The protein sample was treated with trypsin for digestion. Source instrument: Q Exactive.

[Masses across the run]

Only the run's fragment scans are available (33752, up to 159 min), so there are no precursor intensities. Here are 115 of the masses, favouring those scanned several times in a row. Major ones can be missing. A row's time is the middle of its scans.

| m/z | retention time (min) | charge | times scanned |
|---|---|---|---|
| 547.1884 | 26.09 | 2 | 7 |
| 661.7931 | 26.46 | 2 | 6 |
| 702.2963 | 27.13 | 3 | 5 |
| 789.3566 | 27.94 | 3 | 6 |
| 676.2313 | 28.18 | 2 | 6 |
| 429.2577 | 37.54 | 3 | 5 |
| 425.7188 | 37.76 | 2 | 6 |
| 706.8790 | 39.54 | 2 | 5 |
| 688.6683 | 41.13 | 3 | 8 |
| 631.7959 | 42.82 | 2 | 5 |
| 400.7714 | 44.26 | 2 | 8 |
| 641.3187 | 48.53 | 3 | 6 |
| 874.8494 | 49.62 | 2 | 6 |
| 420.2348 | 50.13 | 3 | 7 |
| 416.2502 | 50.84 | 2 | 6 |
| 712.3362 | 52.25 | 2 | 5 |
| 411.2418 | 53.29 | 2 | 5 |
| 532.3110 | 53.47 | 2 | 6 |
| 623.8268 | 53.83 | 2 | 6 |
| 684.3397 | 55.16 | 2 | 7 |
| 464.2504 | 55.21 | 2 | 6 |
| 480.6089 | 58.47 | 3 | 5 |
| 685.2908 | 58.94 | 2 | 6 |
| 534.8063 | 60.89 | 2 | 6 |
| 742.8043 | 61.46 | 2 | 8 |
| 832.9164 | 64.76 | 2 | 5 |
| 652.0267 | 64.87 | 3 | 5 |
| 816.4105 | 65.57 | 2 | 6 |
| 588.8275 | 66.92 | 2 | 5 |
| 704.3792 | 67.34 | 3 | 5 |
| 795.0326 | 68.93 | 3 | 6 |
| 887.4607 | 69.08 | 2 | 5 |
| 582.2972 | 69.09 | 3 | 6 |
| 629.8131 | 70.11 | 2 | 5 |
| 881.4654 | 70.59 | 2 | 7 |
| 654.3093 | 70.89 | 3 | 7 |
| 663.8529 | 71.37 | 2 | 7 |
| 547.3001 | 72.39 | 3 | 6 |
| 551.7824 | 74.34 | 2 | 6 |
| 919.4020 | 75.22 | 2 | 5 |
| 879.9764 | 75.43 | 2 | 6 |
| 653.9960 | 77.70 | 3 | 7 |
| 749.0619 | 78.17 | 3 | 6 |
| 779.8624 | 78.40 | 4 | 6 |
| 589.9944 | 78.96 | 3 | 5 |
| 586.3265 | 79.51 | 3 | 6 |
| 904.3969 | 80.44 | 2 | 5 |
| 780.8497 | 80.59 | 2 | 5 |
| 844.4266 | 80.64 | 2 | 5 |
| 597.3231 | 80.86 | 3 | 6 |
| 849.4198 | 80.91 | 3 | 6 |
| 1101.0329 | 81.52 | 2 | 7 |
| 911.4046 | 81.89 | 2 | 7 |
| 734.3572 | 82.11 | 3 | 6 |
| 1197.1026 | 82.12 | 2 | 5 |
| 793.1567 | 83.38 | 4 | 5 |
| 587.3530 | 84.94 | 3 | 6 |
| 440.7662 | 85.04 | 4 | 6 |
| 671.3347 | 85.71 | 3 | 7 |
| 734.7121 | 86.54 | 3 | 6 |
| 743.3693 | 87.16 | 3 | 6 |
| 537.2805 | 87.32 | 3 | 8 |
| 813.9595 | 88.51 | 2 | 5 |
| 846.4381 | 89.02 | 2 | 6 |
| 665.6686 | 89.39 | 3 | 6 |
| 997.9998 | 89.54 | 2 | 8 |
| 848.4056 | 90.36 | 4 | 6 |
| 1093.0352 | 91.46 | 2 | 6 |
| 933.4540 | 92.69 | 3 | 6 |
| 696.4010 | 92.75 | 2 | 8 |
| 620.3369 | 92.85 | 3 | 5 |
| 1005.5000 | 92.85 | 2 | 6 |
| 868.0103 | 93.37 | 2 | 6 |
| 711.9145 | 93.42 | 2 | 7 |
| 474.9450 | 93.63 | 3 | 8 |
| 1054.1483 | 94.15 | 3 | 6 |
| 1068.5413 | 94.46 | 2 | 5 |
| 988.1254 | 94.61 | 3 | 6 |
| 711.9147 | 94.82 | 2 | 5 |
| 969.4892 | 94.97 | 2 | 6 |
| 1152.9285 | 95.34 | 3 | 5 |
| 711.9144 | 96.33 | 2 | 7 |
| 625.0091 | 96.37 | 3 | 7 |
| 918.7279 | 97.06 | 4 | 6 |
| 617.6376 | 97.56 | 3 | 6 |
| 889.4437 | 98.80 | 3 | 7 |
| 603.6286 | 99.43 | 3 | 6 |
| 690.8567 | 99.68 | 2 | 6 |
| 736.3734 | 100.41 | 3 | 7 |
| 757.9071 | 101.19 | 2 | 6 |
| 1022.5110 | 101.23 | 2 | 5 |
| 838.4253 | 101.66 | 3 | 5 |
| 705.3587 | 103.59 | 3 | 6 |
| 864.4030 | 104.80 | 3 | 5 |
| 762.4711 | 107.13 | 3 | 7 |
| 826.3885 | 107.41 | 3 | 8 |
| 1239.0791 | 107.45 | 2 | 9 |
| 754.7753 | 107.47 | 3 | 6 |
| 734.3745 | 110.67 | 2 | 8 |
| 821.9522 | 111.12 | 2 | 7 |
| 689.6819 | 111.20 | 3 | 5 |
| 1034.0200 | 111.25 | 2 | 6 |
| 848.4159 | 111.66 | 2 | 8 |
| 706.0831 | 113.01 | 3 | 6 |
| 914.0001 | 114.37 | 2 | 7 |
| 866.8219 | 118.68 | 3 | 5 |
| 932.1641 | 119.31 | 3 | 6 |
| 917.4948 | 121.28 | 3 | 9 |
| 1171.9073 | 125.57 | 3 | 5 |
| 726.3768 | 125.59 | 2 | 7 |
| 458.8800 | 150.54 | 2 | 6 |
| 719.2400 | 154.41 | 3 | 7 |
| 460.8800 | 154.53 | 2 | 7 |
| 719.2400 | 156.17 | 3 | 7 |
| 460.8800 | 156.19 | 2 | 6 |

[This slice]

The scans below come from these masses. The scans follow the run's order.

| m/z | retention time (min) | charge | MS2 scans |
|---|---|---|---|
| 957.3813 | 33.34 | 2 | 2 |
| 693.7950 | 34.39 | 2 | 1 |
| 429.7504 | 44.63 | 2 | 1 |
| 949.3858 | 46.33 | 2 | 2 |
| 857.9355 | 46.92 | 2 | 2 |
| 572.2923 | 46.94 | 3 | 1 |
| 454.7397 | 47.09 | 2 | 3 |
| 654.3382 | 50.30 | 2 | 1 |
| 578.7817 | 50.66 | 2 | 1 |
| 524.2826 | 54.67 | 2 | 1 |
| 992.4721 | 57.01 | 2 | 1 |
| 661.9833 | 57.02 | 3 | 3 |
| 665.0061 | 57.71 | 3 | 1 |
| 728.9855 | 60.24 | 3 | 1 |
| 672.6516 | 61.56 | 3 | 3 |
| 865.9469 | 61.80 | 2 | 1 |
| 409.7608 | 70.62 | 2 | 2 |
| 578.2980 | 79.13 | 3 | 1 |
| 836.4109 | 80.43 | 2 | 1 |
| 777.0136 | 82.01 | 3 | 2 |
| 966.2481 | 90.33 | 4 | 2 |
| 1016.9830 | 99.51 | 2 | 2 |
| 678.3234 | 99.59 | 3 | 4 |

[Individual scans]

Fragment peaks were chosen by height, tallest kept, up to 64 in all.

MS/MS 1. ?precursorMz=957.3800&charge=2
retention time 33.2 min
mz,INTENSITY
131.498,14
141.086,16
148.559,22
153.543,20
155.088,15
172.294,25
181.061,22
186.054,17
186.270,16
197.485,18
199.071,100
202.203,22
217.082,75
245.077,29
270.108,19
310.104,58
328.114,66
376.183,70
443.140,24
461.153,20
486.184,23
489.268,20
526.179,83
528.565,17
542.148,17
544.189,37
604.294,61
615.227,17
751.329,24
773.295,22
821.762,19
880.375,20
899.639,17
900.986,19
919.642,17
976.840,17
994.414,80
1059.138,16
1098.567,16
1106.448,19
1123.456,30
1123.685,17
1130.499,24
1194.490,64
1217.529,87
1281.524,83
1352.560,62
Rank 1: ESEDTASAENEM[Oxidation]DLNDK (near certain)
Peak identities: 199.071 b2-H2O, 1217.529 y11-CH4SO, 1281.524 y11, 994.414 y8, 217.082 b2, 376.183 y3, 328.114 b3-H2O, 1194.490 y10, 1352.560 y12, 604.294 y5, 544.189 b5-H2O, 1123.456 y9, 245.077 internal ED, 443.140 b4-H2O, 751.329 y6, 1130.499 y10-CH4SO, 773.295 b8-H2O, 880.375 y7, 461.153 b4, 489.268 y4, 615.227 b6-H2O

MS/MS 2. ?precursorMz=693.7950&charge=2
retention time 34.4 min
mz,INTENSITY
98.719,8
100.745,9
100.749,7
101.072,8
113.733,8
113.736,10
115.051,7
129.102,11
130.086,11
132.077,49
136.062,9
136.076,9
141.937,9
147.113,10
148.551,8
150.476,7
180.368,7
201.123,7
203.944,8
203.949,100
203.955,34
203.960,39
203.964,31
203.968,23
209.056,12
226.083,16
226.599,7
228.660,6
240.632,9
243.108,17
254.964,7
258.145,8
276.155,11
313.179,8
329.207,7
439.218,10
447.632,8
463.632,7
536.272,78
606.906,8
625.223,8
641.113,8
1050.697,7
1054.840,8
Rank 1: NQDDQSYPYEK (near certain)
Peak identities: 536.272 y4, 243.108 b2, 226.083 b2-NH3, 129.102 y1-H2O, 276.155 y2, 130.086 y1-NH3, 439.218 y3, 147.113 y1, 136.076 imm Y, 101.072 imm Q, 258.145 y2-H2O

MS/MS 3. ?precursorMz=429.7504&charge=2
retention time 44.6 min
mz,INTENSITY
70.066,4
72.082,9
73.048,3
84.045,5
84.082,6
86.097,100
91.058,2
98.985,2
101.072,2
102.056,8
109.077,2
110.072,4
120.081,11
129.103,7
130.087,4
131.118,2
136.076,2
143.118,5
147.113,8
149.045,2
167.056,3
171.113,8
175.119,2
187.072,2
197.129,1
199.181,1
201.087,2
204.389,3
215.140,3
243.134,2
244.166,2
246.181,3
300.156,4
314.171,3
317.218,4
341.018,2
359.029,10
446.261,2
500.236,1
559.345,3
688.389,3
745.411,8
Rank 1: VAELDALK (long shot) / GLEIGEIK (long shot)
Peak identities, taking the likeliest candidate: 86.097 imm L/I, 72.082 imm V, 171.113 b2, 102.056 imm E, 147.113 y1, 129.103 y1-H2O, 84.082 imm K-NH3, 143.118 a2, 84.045 imm E-H2O, 130.087 y1-NH3, 300.156 b3, 559.345 y5, 215.140 internal EL-CO, 688.389 y6, 314.171 internal AEL, 243.134 internal EL, 446.261 y4, 201.087 internal AE, 187.072 internal DA

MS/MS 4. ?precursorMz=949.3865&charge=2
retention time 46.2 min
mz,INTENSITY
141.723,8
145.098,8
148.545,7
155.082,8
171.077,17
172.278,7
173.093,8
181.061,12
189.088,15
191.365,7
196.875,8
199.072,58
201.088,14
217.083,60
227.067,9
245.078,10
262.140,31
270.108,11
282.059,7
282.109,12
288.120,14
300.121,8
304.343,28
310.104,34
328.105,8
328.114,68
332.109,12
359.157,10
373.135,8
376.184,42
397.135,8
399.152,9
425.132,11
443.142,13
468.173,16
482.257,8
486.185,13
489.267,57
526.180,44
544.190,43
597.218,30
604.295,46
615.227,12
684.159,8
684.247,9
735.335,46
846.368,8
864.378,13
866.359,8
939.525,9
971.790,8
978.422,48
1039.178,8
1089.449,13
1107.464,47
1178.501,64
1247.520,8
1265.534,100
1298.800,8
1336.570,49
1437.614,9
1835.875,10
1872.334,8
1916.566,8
Compared with scan 1, the neutral mass is about 15.99 Da lighter. Shared peaks include that scan's b2, y3, y4 and y5. Shifted by that mass: scan 1's y6 to 735.335, y7 to 864.378, y8 to 978.422, y9 to 1107.464, y10 to 1178.501.
Rank 1: ESEDTASAENEMDLNDK (near certain)
Peak identities: 1265.534 y11, 328.114 b3-H2O, 1178.501 y10, 217.083 b2, 199.072 b2-H2O, 489.267 y4, 1336.570 y12, 978.422 y8, 1107.464 y9, 604.295 y5, 735.335 y6, 544.190 b5-H2O, 376.184 y3, 262.140 y2, 189.088 a2, 288.120 internal DTA, 201.088 internal AE, 864.378 y7, 1089.449 y9-H2O, 443.142 b4-H2O, 332.109 internal SED, 615.227 b6-H2O, 270.108 internal DTA-H2O, 359.157 y3-NH3, 245.078 internal ED, 227.067 internal ED-H2O, 1437.614 y13, 1247.520 y11-H2O, 173.093 internal TA, 155.082 internal TA-H2O, 145.098 internal TA-CO, 373.135 internal ENE, 846.368 y7-H2O

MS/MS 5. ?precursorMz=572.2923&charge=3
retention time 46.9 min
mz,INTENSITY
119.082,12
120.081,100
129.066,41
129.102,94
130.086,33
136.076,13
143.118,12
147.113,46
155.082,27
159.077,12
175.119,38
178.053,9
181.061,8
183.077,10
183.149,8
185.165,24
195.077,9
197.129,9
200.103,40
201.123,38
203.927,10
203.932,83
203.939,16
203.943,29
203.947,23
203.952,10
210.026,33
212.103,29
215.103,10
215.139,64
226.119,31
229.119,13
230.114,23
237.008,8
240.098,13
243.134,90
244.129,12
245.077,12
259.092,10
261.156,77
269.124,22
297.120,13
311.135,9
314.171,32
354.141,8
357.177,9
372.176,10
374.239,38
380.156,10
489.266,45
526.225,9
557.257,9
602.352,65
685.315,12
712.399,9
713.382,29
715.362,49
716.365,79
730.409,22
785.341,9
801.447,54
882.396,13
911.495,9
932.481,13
Rank 1: LEEQGGATQAQIDLNK (near certain)
Peak identities: 129.102 y1-H2O, 243.134 b2, 261.156 y2, 602.352 y5, 215.139 a2, 801.447 y7, 147.113 y1, 489.266 y4, 374.239 y3, 130.086 y1-NH3, 713.382 y6-NH3, 212.103 internal GAT-H2O, 230.114 internal GAT, 730.409 y6, 685.315 b7, 244.129 y2-NH3, 372.176 b3, 911.495 y8-H2O, 357.177 internal QID, 557.257 b5, 712.399 y6-H2O

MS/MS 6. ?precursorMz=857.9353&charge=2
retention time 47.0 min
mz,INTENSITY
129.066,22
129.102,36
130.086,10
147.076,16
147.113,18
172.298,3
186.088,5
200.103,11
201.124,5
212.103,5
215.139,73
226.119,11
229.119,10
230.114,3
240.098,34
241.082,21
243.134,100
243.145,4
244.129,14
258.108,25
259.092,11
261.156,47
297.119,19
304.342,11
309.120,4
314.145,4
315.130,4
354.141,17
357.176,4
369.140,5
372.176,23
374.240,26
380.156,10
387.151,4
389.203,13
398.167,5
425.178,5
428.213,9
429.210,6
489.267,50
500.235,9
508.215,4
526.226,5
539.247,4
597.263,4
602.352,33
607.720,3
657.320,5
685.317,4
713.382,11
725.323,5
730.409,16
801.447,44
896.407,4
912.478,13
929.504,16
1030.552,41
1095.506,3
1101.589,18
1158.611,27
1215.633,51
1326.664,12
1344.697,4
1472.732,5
The same neutral mass as scan 5, at another charge and at about the same time. The peaks in common include that scan's b7, y1, y2, y3, y4, y5, y6 and y7.
Rank 1: LEEQGGATQAQIDLNK (near certain)
Peak identities: 243.134 b2, 215.139 a2, 1215.633 y12, 489.267 y4, 261.156 y2, 801.447 y7, 1030.552 y9, 129.102 y1-H2O, 240.098 internal EQ-H2O, 602.352 y5, 1158.611 y11, 374.240 y3, 258.108 internal EQ, 372.176 b3, 129.066 internal GA, 241.082 internal EE-H2O, 297.119 internal EQG-H2O, 147.113 y1, 1101.589 y10, 929.504 y8, 730.409 y6, 244.129 y2-NH3, 912.478 y8-NH3, 1326.664 y13-NH3, 713.382 y6-NH3, 259.092 internal EE, 200.103 internal QA, 130.086 y1-NH3, 229.119 internal ID, 500.235 b4, 428.213 internal AQID, 429.210 internal TQAQ, 186.088 internal QG, 657.320 a7, 369.140 internal EEQ-H2O, 201.124 internal ID-CO, 1472.732 y14, 212.103 internal TQ-H2O, 685.317 b7, 314.145 internal QGGA, 387.151 internal EEQ, 315.130 internal EQG, 357.176 internal QID, 539.247 b5-H2O, 896.407 b9-H2O, 243.145 y2-H2O, 1095.506 b11-H2O, 230.114 internal TQ

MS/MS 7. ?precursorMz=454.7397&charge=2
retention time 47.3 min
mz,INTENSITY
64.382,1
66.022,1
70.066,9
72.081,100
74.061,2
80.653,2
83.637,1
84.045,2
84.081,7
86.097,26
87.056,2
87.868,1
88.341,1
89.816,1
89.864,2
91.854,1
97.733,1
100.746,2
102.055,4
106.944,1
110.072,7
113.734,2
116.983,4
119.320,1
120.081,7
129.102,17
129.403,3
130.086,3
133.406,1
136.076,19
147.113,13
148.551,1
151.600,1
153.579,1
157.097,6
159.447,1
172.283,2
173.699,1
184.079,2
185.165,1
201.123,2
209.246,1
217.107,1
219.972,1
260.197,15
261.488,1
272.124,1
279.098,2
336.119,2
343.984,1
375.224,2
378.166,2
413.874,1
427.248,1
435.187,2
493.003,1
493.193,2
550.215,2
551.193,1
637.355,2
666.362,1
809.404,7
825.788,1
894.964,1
Rank 1: VGDYVDIK (near certain)
Peak identities: 72.081 imm V, 86.097 imm L/I, 136.076 imm Y, 129.102 a2, 260.197 y2, 147.113 y1, 84.081 imm K-NH3, 809.404 y7, 157.097 b2, 130.086 y1-NH3, 637.355 y5, 378.166 internal DYV, 375.224 y3, 435.187 b4, 279.098 internal DY, 493.193 internal DYVD, 336.119 internal GDY, 272.124 b3

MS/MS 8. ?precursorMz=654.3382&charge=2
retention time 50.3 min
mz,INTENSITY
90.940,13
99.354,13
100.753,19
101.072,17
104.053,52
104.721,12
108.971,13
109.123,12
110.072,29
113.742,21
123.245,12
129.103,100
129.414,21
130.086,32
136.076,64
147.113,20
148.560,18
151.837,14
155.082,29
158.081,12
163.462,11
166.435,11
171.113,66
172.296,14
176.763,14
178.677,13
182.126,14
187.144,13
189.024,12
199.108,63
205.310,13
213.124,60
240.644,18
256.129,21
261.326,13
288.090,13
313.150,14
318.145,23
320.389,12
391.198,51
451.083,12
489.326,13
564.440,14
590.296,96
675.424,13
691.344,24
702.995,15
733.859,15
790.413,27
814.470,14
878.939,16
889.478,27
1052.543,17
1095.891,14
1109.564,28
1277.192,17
Rank 1: TPGYVVTPNTMK (near certain)
Peak identities: 129.103 y1-H2O, 590.296 y5, 171.113 a2, 136.076 imm Y, 199.108 b2, 104.053 imm M, 130.086 y1-NH3, 1109.564 y10, 790.413 y7, 889.478 y8, 691.344 y6, 318.145 internal PGY, 256.129 b3, 147.113 y1, 1052.543 y9, 313.150 internal TPN

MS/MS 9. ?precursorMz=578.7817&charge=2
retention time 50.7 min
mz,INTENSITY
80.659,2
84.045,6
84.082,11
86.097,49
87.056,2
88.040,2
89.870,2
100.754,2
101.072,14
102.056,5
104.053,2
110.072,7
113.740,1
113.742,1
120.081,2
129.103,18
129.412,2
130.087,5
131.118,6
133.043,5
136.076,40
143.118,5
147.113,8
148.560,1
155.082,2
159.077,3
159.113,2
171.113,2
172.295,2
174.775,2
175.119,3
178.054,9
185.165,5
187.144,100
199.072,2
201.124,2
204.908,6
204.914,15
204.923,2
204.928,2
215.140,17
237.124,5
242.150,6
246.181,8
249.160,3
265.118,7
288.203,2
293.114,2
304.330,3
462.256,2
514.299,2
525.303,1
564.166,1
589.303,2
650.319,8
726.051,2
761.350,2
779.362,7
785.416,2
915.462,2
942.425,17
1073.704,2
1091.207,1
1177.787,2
Rank 1: TLYEGMSEVK (near certain)
Peak identities: 187.144 a2, 86.097 imm L/I, 136.076 imm Y, 129.103 y1-H2O, 215.140 b2, 942.425 y8, 84.082 imm K-NH3, 650.319 y6, 147.113 y1, 246.181 y2, 779.362 y7, 265.118 internal YE-CO, 84.045 imm E-H2O, 102.056 imm E, 130.087 y1-NH3, 462.256 y4, 293.114 internal YE, 761.350 y7-H2O, 104.053 imm M

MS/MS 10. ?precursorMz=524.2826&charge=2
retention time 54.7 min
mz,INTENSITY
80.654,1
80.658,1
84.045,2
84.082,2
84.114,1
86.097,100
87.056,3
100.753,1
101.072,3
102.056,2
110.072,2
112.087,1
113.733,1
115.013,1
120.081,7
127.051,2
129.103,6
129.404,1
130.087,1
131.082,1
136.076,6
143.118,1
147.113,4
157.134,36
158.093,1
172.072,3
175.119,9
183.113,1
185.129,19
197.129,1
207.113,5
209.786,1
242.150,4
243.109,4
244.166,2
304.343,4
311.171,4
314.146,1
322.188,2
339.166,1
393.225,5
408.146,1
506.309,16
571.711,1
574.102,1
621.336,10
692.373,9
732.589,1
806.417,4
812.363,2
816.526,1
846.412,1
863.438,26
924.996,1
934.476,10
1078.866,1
Rank 1: LAGNADLAFR (near certain)
Peak identities: 86.097 imm L/I, 157.134 a2, 863.438 y8, 185.129 b2, 506.309 y4, 934.476 y9, 621.336 y5, 692.373 y6, 175.119 y1, 120.081 imm F, 393.225 y3, 806.417 y7, 242.150 b3, 243.109 internal AGN, 311.171 y5^2+, 87.056 imm N, 172.072 internal GN, 322.188 y2, 846.412 y8-NH3, 339.166 b4-NH3, 112.087 imm R-NH3, 314.146 internal AGNA, 158.093 y1-NH3

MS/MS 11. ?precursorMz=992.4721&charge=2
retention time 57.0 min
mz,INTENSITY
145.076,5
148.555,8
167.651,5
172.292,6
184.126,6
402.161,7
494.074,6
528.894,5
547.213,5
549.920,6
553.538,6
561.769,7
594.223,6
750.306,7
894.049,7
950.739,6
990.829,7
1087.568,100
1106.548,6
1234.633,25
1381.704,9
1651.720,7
Rank 1: ADSGASNFFPQQC[Carbamidomethyl]SALRK (toss-up)
Peak identities: 1087.568 y9, 1234.633 y10, 1381.704 y11, 402.161 b5, 750.306 b8

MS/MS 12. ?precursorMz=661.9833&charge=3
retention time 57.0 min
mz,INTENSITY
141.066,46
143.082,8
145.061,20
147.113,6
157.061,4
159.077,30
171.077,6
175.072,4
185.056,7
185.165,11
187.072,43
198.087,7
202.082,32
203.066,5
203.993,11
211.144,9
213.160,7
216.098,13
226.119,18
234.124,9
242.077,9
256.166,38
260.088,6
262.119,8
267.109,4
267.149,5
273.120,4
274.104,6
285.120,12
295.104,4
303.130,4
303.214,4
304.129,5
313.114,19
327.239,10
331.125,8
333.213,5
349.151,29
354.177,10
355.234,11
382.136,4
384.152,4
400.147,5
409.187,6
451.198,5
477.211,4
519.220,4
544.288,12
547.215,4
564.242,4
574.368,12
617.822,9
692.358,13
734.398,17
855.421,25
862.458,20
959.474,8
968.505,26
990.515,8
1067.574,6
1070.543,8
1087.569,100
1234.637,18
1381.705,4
Rank 1: ADSGASNFFPQQC[Carbamidomethyl]SALRK (near certain)
Peak identities: 1087.569 y9, 187.072 b2, 159.077 a2, 349.151 internal SNF, 862.458 y7, 313.114 b4-H2O, 1234.637 y10, 734.398 y6, 216.098 internal SGA, 544.288 y9^2+, 574.368 y5, 354.177 internal PQQ, 242.077 internal DSG-H2O, 617.822 y10^2+, 990.515 y8, 331.125 b4, 1070.543 y9-NH3, 198.087 internal SGA-H2O, 274.104 b3, 409.187 internal NFF, 147.113 y1, 260.088 internal DSG, 384.152 b5-H2O, 303.214 y2, 303.130 a4, 273.120 internal ASN, 1381.705 y11

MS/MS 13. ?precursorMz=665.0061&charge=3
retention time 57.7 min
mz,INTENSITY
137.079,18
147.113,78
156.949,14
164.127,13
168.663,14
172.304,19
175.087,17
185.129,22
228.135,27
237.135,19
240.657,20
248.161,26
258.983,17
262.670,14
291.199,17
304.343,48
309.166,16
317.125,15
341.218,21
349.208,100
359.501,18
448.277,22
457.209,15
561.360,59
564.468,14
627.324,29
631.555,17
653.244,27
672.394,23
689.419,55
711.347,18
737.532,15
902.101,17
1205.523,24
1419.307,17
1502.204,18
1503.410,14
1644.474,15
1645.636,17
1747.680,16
Rank 1: VQVHYYEDGNVQLVTTK (near certain)
Peak identities: 349.208 y3, 147.113 y1, 561.360 y5, 689.419 y6, 627.324 b5, 228.135 b2, 248.161 y2, 1205.523 b10, 672.394 y6-NH3, 448.277 y4, 341.218 internal VQL, 237.135 internal VH

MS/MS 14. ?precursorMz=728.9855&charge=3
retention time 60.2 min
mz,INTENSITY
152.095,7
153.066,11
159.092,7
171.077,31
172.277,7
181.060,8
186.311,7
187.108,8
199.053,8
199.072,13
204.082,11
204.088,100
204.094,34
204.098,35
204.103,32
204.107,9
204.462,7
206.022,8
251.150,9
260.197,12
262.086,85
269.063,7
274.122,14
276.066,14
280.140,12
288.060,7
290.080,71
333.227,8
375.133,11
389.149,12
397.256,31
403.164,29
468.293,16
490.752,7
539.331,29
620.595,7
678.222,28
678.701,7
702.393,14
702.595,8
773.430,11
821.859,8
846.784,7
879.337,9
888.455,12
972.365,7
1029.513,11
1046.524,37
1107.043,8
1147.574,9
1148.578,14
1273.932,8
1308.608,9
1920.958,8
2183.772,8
Rank 1: C[Carbamidomethyl]ELC[Carbamidomethyl]DVTC[Carbamidomethyl]TGTDAYAAHLK (near certain)
Peak identities: 262.086 a2, 290.080 b2, 1046.524 y10, 397.256 y3, 539.331 y5, 403.164 b3, 678.222 b5, 468.293 y4, 702.393 y6, 274.122 internal LC[Carbamidomethyl], 276.066 internal C[Carbamidomethyl]D, 389.149 internal LC[Carbamidomethyl]D, 260.197 y2, 888.455 y8, 280.140 internal AAH, 773.430 y7, 375.133 internal C[Carbamidomethyl]DV, 251.150 internal HL, 1147.574 y11

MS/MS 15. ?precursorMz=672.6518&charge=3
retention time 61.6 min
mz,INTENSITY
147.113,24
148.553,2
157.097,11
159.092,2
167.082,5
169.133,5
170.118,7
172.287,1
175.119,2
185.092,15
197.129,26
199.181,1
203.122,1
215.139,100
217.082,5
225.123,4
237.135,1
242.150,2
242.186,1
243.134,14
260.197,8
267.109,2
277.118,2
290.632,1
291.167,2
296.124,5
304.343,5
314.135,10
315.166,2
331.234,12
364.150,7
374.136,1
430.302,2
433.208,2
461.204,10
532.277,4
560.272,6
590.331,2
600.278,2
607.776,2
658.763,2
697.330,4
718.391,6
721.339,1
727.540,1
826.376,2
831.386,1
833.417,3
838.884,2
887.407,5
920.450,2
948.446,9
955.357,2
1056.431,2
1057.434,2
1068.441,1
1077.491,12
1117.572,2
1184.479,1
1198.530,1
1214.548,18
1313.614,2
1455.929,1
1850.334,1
Rank 1: EIPSEFVHEDDQC[Carbamidomethyl]VAIK (near certain)
Peak identities: 215.139 a2, 147.113 y1, 1214.548 y10, 185.092 internal PS, 243.134 b2, 331.234 y3, 1077.491 y9, 157.097 internal PS-CO, 314.135 internal PSE, 461.204 internal PSEF, 948.446 y8, 260.197 y2, 364.150 internal SEF, 560.272 internal PSEFV, 718.391 y6, 296.124 internal PSE-H2O, 217.082 internal SE, 167.082 internal PS-H2O, 887.407 y15^2+, 225.123 b2-H2O, 697.330 internal PSEFVH, 833.417 y7, 267.109 internal HE, 607.776 y10^2+, 590.331 y5, 1313.614 y11, 277.118 internal EF, 430.302 y4, 838.884 y14^2+, 242.186 y2-H2O, 237.135 internal VH

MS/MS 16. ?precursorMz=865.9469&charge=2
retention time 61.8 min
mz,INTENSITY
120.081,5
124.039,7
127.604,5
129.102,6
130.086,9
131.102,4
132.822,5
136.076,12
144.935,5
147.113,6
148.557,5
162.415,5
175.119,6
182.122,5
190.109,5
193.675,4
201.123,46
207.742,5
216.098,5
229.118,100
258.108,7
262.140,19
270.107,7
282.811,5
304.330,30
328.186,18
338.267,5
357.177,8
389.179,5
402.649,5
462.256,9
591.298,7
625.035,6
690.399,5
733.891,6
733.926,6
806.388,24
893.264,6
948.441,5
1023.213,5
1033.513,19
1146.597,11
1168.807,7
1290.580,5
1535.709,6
Rank 1: VEVEQLNLSQETVDK (near certain)
Peak identities: 229.118 b2, 201.123 a2, 806.388 y7, 262.140 y2, 1033.513 y9, 328.186 b3, 1146.597 y10, 462.256 y4, 130.086 y1-NH3, 357.177 internal VEQ, 258.108 internal EQ, 591.298 y5, 129.102 y1-H2O, 147.113 y1, 216.098 internal SQ

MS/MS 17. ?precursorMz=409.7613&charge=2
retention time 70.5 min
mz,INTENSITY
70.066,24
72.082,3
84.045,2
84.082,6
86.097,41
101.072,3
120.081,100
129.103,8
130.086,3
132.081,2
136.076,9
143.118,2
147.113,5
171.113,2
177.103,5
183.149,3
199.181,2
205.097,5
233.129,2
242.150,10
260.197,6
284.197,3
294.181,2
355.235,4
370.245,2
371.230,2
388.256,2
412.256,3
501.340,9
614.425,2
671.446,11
Rank 1: FGIQLIK (long shot) / FGILQIK (long shot) / GLFLQLK (long shot)
Peak identities, taking the likeliest candidate: 120.081 imm F, 86.097 imm L/I, 671.446 y6, 242.150 internal IQ, 501.340 y4, 129.103 y1-H2O, 260.197 y2, 84.082 imm K-NH3, 147.113 y1, 205.097 b2, 177.103 a2, 355.235 internal IQL, 130.086 y1-NH3, 101.072 imm Q, 412.256 internal GIQL, 614.425 y5, 143.118 internal GI-CO, 84.045 imm Q-NH3, 171.113 internal GI

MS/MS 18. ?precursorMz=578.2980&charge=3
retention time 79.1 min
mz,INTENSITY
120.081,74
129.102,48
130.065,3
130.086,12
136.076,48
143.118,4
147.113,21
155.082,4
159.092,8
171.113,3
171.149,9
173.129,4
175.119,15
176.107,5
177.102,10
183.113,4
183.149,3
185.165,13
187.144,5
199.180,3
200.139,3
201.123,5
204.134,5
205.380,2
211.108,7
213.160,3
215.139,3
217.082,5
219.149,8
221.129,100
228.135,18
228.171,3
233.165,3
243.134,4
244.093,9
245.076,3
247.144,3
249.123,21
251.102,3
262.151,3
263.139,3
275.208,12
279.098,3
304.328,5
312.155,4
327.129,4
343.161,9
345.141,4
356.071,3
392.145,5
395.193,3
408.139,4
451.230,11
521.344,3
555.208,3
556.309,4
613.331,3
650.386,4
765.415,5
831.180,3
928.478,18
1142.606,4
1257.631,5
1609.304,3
Rank 1: TFVQDTIYDEFVKK (near certain)
Peak identities: 221.129 a2, 120.081 imm F, 136.076 imm Y, 129.102 y1-H2O, 249.123 b2, 147.113 y1, 928.478 y7, 228.135 internal VQ, 130.086 y1-NH3, 275.208 y2, 244.093 internal QD, 343.161 internal VQD, 219.149 internal FV-CO, 765.415 y6, 187.144 internal TI-CO, 217.082 internal DT, 1257.631 y10, 392.145 internal DEF, 650.386 y5, 345.141 internal QDT, 408.139 internal YDE, 327.129 internal QDT-H2O, 1142.606 y9, 215.139 internal TI, 245.076 internal DE, 555.208 internal YDEF, 521.344 y4, 251.102 internal YD-CO, 247.144 internal FV, 228.171 internal VK, 200.139 internal VQ-CO, 279.098 internal YD

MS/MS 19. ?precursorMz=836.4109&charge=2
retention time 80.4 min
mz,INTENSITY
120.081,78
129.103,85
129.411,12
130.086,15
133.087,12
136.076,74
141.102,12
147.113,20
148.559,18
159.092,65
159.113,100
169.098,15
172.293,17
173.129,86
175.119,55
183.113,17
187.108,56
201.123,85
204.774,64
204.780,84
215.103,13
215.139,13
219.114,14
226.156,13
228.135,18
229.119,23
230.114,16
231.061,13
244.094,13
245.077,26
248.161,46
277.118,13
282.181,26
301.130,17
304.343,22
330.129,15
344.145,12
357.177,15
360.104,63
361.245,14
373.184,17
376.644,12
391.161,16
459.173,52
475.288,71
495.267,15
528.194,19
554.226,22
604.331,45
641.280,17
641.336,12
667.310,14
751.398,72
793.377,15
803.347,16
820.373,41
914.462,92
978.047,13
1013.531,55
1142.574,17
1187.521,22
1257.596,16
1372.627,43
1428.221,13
Rank 1: LSVDDEVYFENLTK (near certain)
Peak identities: 159.113 internal SV-CO, 914.462 y7, 173.129 a2, 129.103 y1-H2O, 201.123 b2, 120.081 imm F, 136.076 imm Y, 751.398 y6, 475.288 y4, 360.104 internal DDE, 187.108 internal SV, 1013.531 y8, 459.173 internal VDDE, 248.161 y2, 604.331 y5, 1372.627 y11, 245.077 internal DE, 282.181 b3-H2O, 229.119 internal EV, 554.226 internal YFEN, 147.113 y1, 228.135 internal NL, 641.280 b6-H2O, 1142.574 y9, 183.113 b2-H2O, 391.161 internal FEN, 1257.596 y10, 330.129 internal VDD, 130.086 y1-NH3, 357.177 internal ENL, 169.098 internal SV-H2O, 361.245 y3, 215.139 internal LT, 277.118 internal FE, 215.103 internal VD, 244.094 internal EN, 231.061 internal DD, 344.145 internal DEV

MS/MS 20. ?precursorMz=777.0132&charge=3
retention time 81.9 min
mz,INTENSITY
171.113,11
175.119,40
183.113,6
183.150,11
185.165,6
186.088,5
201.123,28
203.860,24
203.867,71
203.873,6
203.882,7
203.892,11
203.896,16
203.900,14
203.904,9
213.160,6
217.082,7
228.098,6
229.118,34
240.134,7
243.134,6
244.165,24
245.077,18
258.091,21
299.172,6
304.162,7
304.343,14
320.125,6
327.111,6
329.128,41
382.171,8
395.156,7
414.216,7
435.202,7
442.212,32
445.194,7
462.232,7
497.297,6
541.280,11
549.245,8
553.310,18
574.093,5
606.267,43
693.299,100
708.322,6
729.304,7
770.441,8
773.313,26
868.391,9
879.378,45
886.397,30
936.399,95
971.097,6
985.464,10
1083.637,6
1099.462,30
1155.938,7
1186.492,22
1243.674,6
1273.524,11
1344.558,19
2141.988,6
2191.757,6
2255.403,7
Rank 1: LDESPC[Carbamidomethyl]ALVASSYGWSGNMER (near certain)
Peak identities: 693.299 y6, 936.399 y8, 879.378 y7, 606.267 y5, 329.128 internal PC[Carbamidomethyl]A, 175.119 y1, 229.118 b2, 442.212 internal PC[Carbamidomethyl]AL, 886.397 b8, 1099.462 y9, 201.123 a2, 773.313 b7, 1186.492 y10, 258.091 internal PC[Carbamidomethyl], 1344.558 y12, 245.077 internal DE, 171.113 internal VA, 541.280 internal PC[Carbamidomethyl]ALV, 1273.524 y11, 985.464 b9, 868.391 b8-H2O, 549.245 y4, 445.194 b4, 217.082 internal ES, 304.162 y2, 435.202 y3, 395.156 internal SSYG, 185.165 internal LV-CO, 213.160 internal LV

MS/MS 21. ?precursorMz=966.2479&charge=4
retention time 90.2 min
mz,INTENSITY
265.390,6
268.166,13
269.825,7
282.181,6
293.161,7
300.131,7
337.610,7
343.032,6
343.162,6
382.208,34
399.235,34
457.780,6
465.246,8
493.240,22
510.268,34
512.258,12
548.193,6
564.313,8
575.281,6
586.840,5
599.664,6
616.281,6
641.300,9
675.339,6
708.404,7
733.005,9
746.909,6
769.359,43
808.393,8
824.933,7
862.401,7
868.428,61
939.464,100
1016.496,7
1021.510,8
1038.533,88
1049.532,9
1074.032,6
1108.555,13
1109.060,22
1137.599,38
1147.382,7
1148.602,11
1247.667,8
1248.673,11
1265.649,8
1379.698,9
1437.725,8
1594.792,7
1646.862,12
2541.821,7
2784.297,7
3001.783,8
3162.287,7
Rank 1: DLNSLHQLQVVHQGFEADLAPLGNQVVAVQEEAHR (very likely)
Peak identities: 939.464 y8, 1038.533 y9, 868.428 y7, 769.359 y6, 1137.599 y10, 382.208 internal PLGN, 510.268 internal PLGNQ, 1109.060 b20^2+ isotope, 1108.555 b20^2+, 268.166 internal PLG, 512.258 y4, 1646.862 y15, 1148.602 b10, 1248.673 b11 isotope, 1379.698 y12, 1049.532 b9, 641.300 y5, 808.393 b7, 1021.510 y9-NH3, 1265.649 y11, 1247.667 b11, 300.131 internal GNQ, 1016.496 b18^2+, 282.181 internal LAP, 343.162 b3

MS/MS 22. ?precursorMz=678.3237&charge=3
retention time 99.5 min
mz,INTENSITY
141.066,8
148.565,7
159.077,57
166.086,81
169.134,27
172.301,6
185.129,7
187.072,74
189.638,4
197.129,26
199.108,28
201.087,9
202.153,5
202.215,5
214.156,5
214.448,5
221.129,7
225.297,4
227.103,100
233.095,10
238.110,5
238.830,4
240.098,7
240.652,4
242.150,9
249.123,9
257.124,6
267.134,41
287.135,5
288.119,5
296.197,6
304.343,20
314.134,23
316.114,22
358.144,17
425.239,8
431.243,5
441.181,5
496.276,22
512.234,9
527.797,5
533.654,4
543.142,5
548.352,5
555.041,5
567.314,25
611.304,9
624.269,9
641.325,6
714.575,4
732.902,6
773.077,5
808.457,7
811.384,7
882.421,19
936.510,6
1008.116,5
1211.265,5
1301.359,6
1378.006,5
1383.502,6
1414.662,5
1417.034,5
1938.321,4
Rank 1: DAEPVVEAALQQASPEMTF (near certain)
Peak identities: 166.086 y1, 187.072 b2, 159.077 a2, 267.134 y2, 567.314 internal PVVEAA, 314.134 internal SPE, 496.276 internal PVVEA, 316.114 b3, 882.421 b9, 358.144 internal PEM, 624.269 y5, 249.123 y2-H2O, 611.304 b6, 512.234 b5, 425.239 internal EPVV, 811.384 b8, 296.197 internal PVV, 287.135 internal QAS, 288.119 a3

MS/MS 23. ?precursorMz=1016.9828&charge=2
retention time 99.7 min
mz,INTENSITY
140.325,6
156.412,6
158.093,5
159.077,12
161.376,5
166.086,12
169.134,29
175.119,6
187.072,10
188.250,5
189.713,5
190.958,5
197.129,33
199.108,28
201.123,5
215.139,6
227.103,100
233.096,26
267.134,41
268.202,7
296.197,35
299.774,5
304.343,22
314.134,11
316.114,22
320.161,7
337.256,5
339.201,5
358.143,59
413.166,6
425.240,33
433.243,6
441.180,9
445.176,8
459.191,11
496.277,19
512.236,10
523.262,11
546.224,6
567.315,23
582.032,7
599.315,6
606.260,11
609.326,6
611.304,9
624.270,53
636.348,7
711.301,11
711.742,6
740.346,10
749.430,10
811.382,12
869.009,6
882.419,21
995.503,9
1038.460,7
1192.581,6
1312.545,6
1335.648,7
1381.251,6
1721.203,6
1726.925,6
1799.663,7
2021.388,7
The same neutral mass as scan 22, in a different charge state and at about the same time. Recurring here: that scan's b3, b5, b6, b8, b9, y1, y2 and y5.
Rank 1: DAEPVVEAALQQASPEMTF (near certain)
Peak identities: 358.143 internal PEM, 624.270 y5, 267.134 y2, 296.197 internal PVV, 425.240 internal EPVV, 567.315 internal PVVEAA, 316.114 b3, 882.419 b9, 496.277 internal PVVEA, 166.086 y1, 811.382 b8, 159.077 a2, 711.301 y6, 606.260 y5-H2O, 459.191 internal PEMT, 314.134 internal SPE, 187.072 b2, 740.346 b7, 512.236 b5, 611.304 b6, 995.503 b10, 445.176 internal SPEM, 1038.460 y9, 413.166 b4

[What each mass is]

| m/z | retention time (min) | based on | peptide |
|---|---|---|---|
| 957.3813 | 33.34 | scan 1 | ESEDTASAENEM[Oxidation]DLNDK |
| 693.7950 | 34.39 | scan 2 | NQDDQSYPYEK |
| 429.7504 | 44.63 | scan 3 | VAELDALK (only a guess) |
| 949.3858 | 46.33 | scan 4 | ESEDTASAENEMDLNDK |
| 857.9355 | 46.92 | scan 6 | LEEQGGATQAQIDLNK |
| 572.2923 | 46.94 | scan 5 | LEEQGGATQAQIDLNK |
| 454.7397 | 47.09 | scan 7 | VGDYVDIK |
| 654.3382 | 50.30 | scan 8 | TPGYVVTPNTMK |
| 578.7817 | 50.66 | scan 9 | TLYEGMSEVK |
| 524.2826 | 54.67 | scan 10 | LAGNADLAFR |
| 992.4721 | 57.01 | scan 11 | ADSGASNFFPQQC[Carbamidomethyl]SALRK (uncertain) |
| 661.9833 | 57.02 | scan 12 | ADSGASNFFPQQC[Carbamidomethyl]SALRK |
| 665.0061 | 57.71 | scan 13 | VQVHYYEDGNVQLVTTK |
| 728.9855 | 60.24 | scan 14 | C[Carbamidomethyl]ELC[Carbamidomethyl]DVTC[Carbamidomethyl]TGTDAYAAHLK |
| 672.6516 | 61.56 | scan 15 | EIPSEFVHEDDQC[Carbamidomethyl]VAIK |
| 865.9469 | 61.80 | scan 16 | VEVEQLNLSQETVDK |
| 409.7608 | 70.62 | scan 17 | FGIQLIK (only a guess) |
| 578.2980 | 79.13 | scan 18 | TFVQDTIYDEFVKK |
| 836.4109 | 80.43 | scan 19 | LSVDDEVYFENLTK |
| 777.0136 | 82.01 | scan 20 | LDESPC[Carbamidomethyl]ALVASSYGWSGNMER |
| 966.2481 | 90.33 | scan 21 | DLNSLHQLQVVHQGFEADLAPLGNQVVAVQEEAHR |
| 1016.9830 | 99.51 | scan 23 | DAEPVVEAALQQASPEMTF |
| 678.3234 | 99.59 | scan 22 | DAEPVVEAALQQASPEMTF |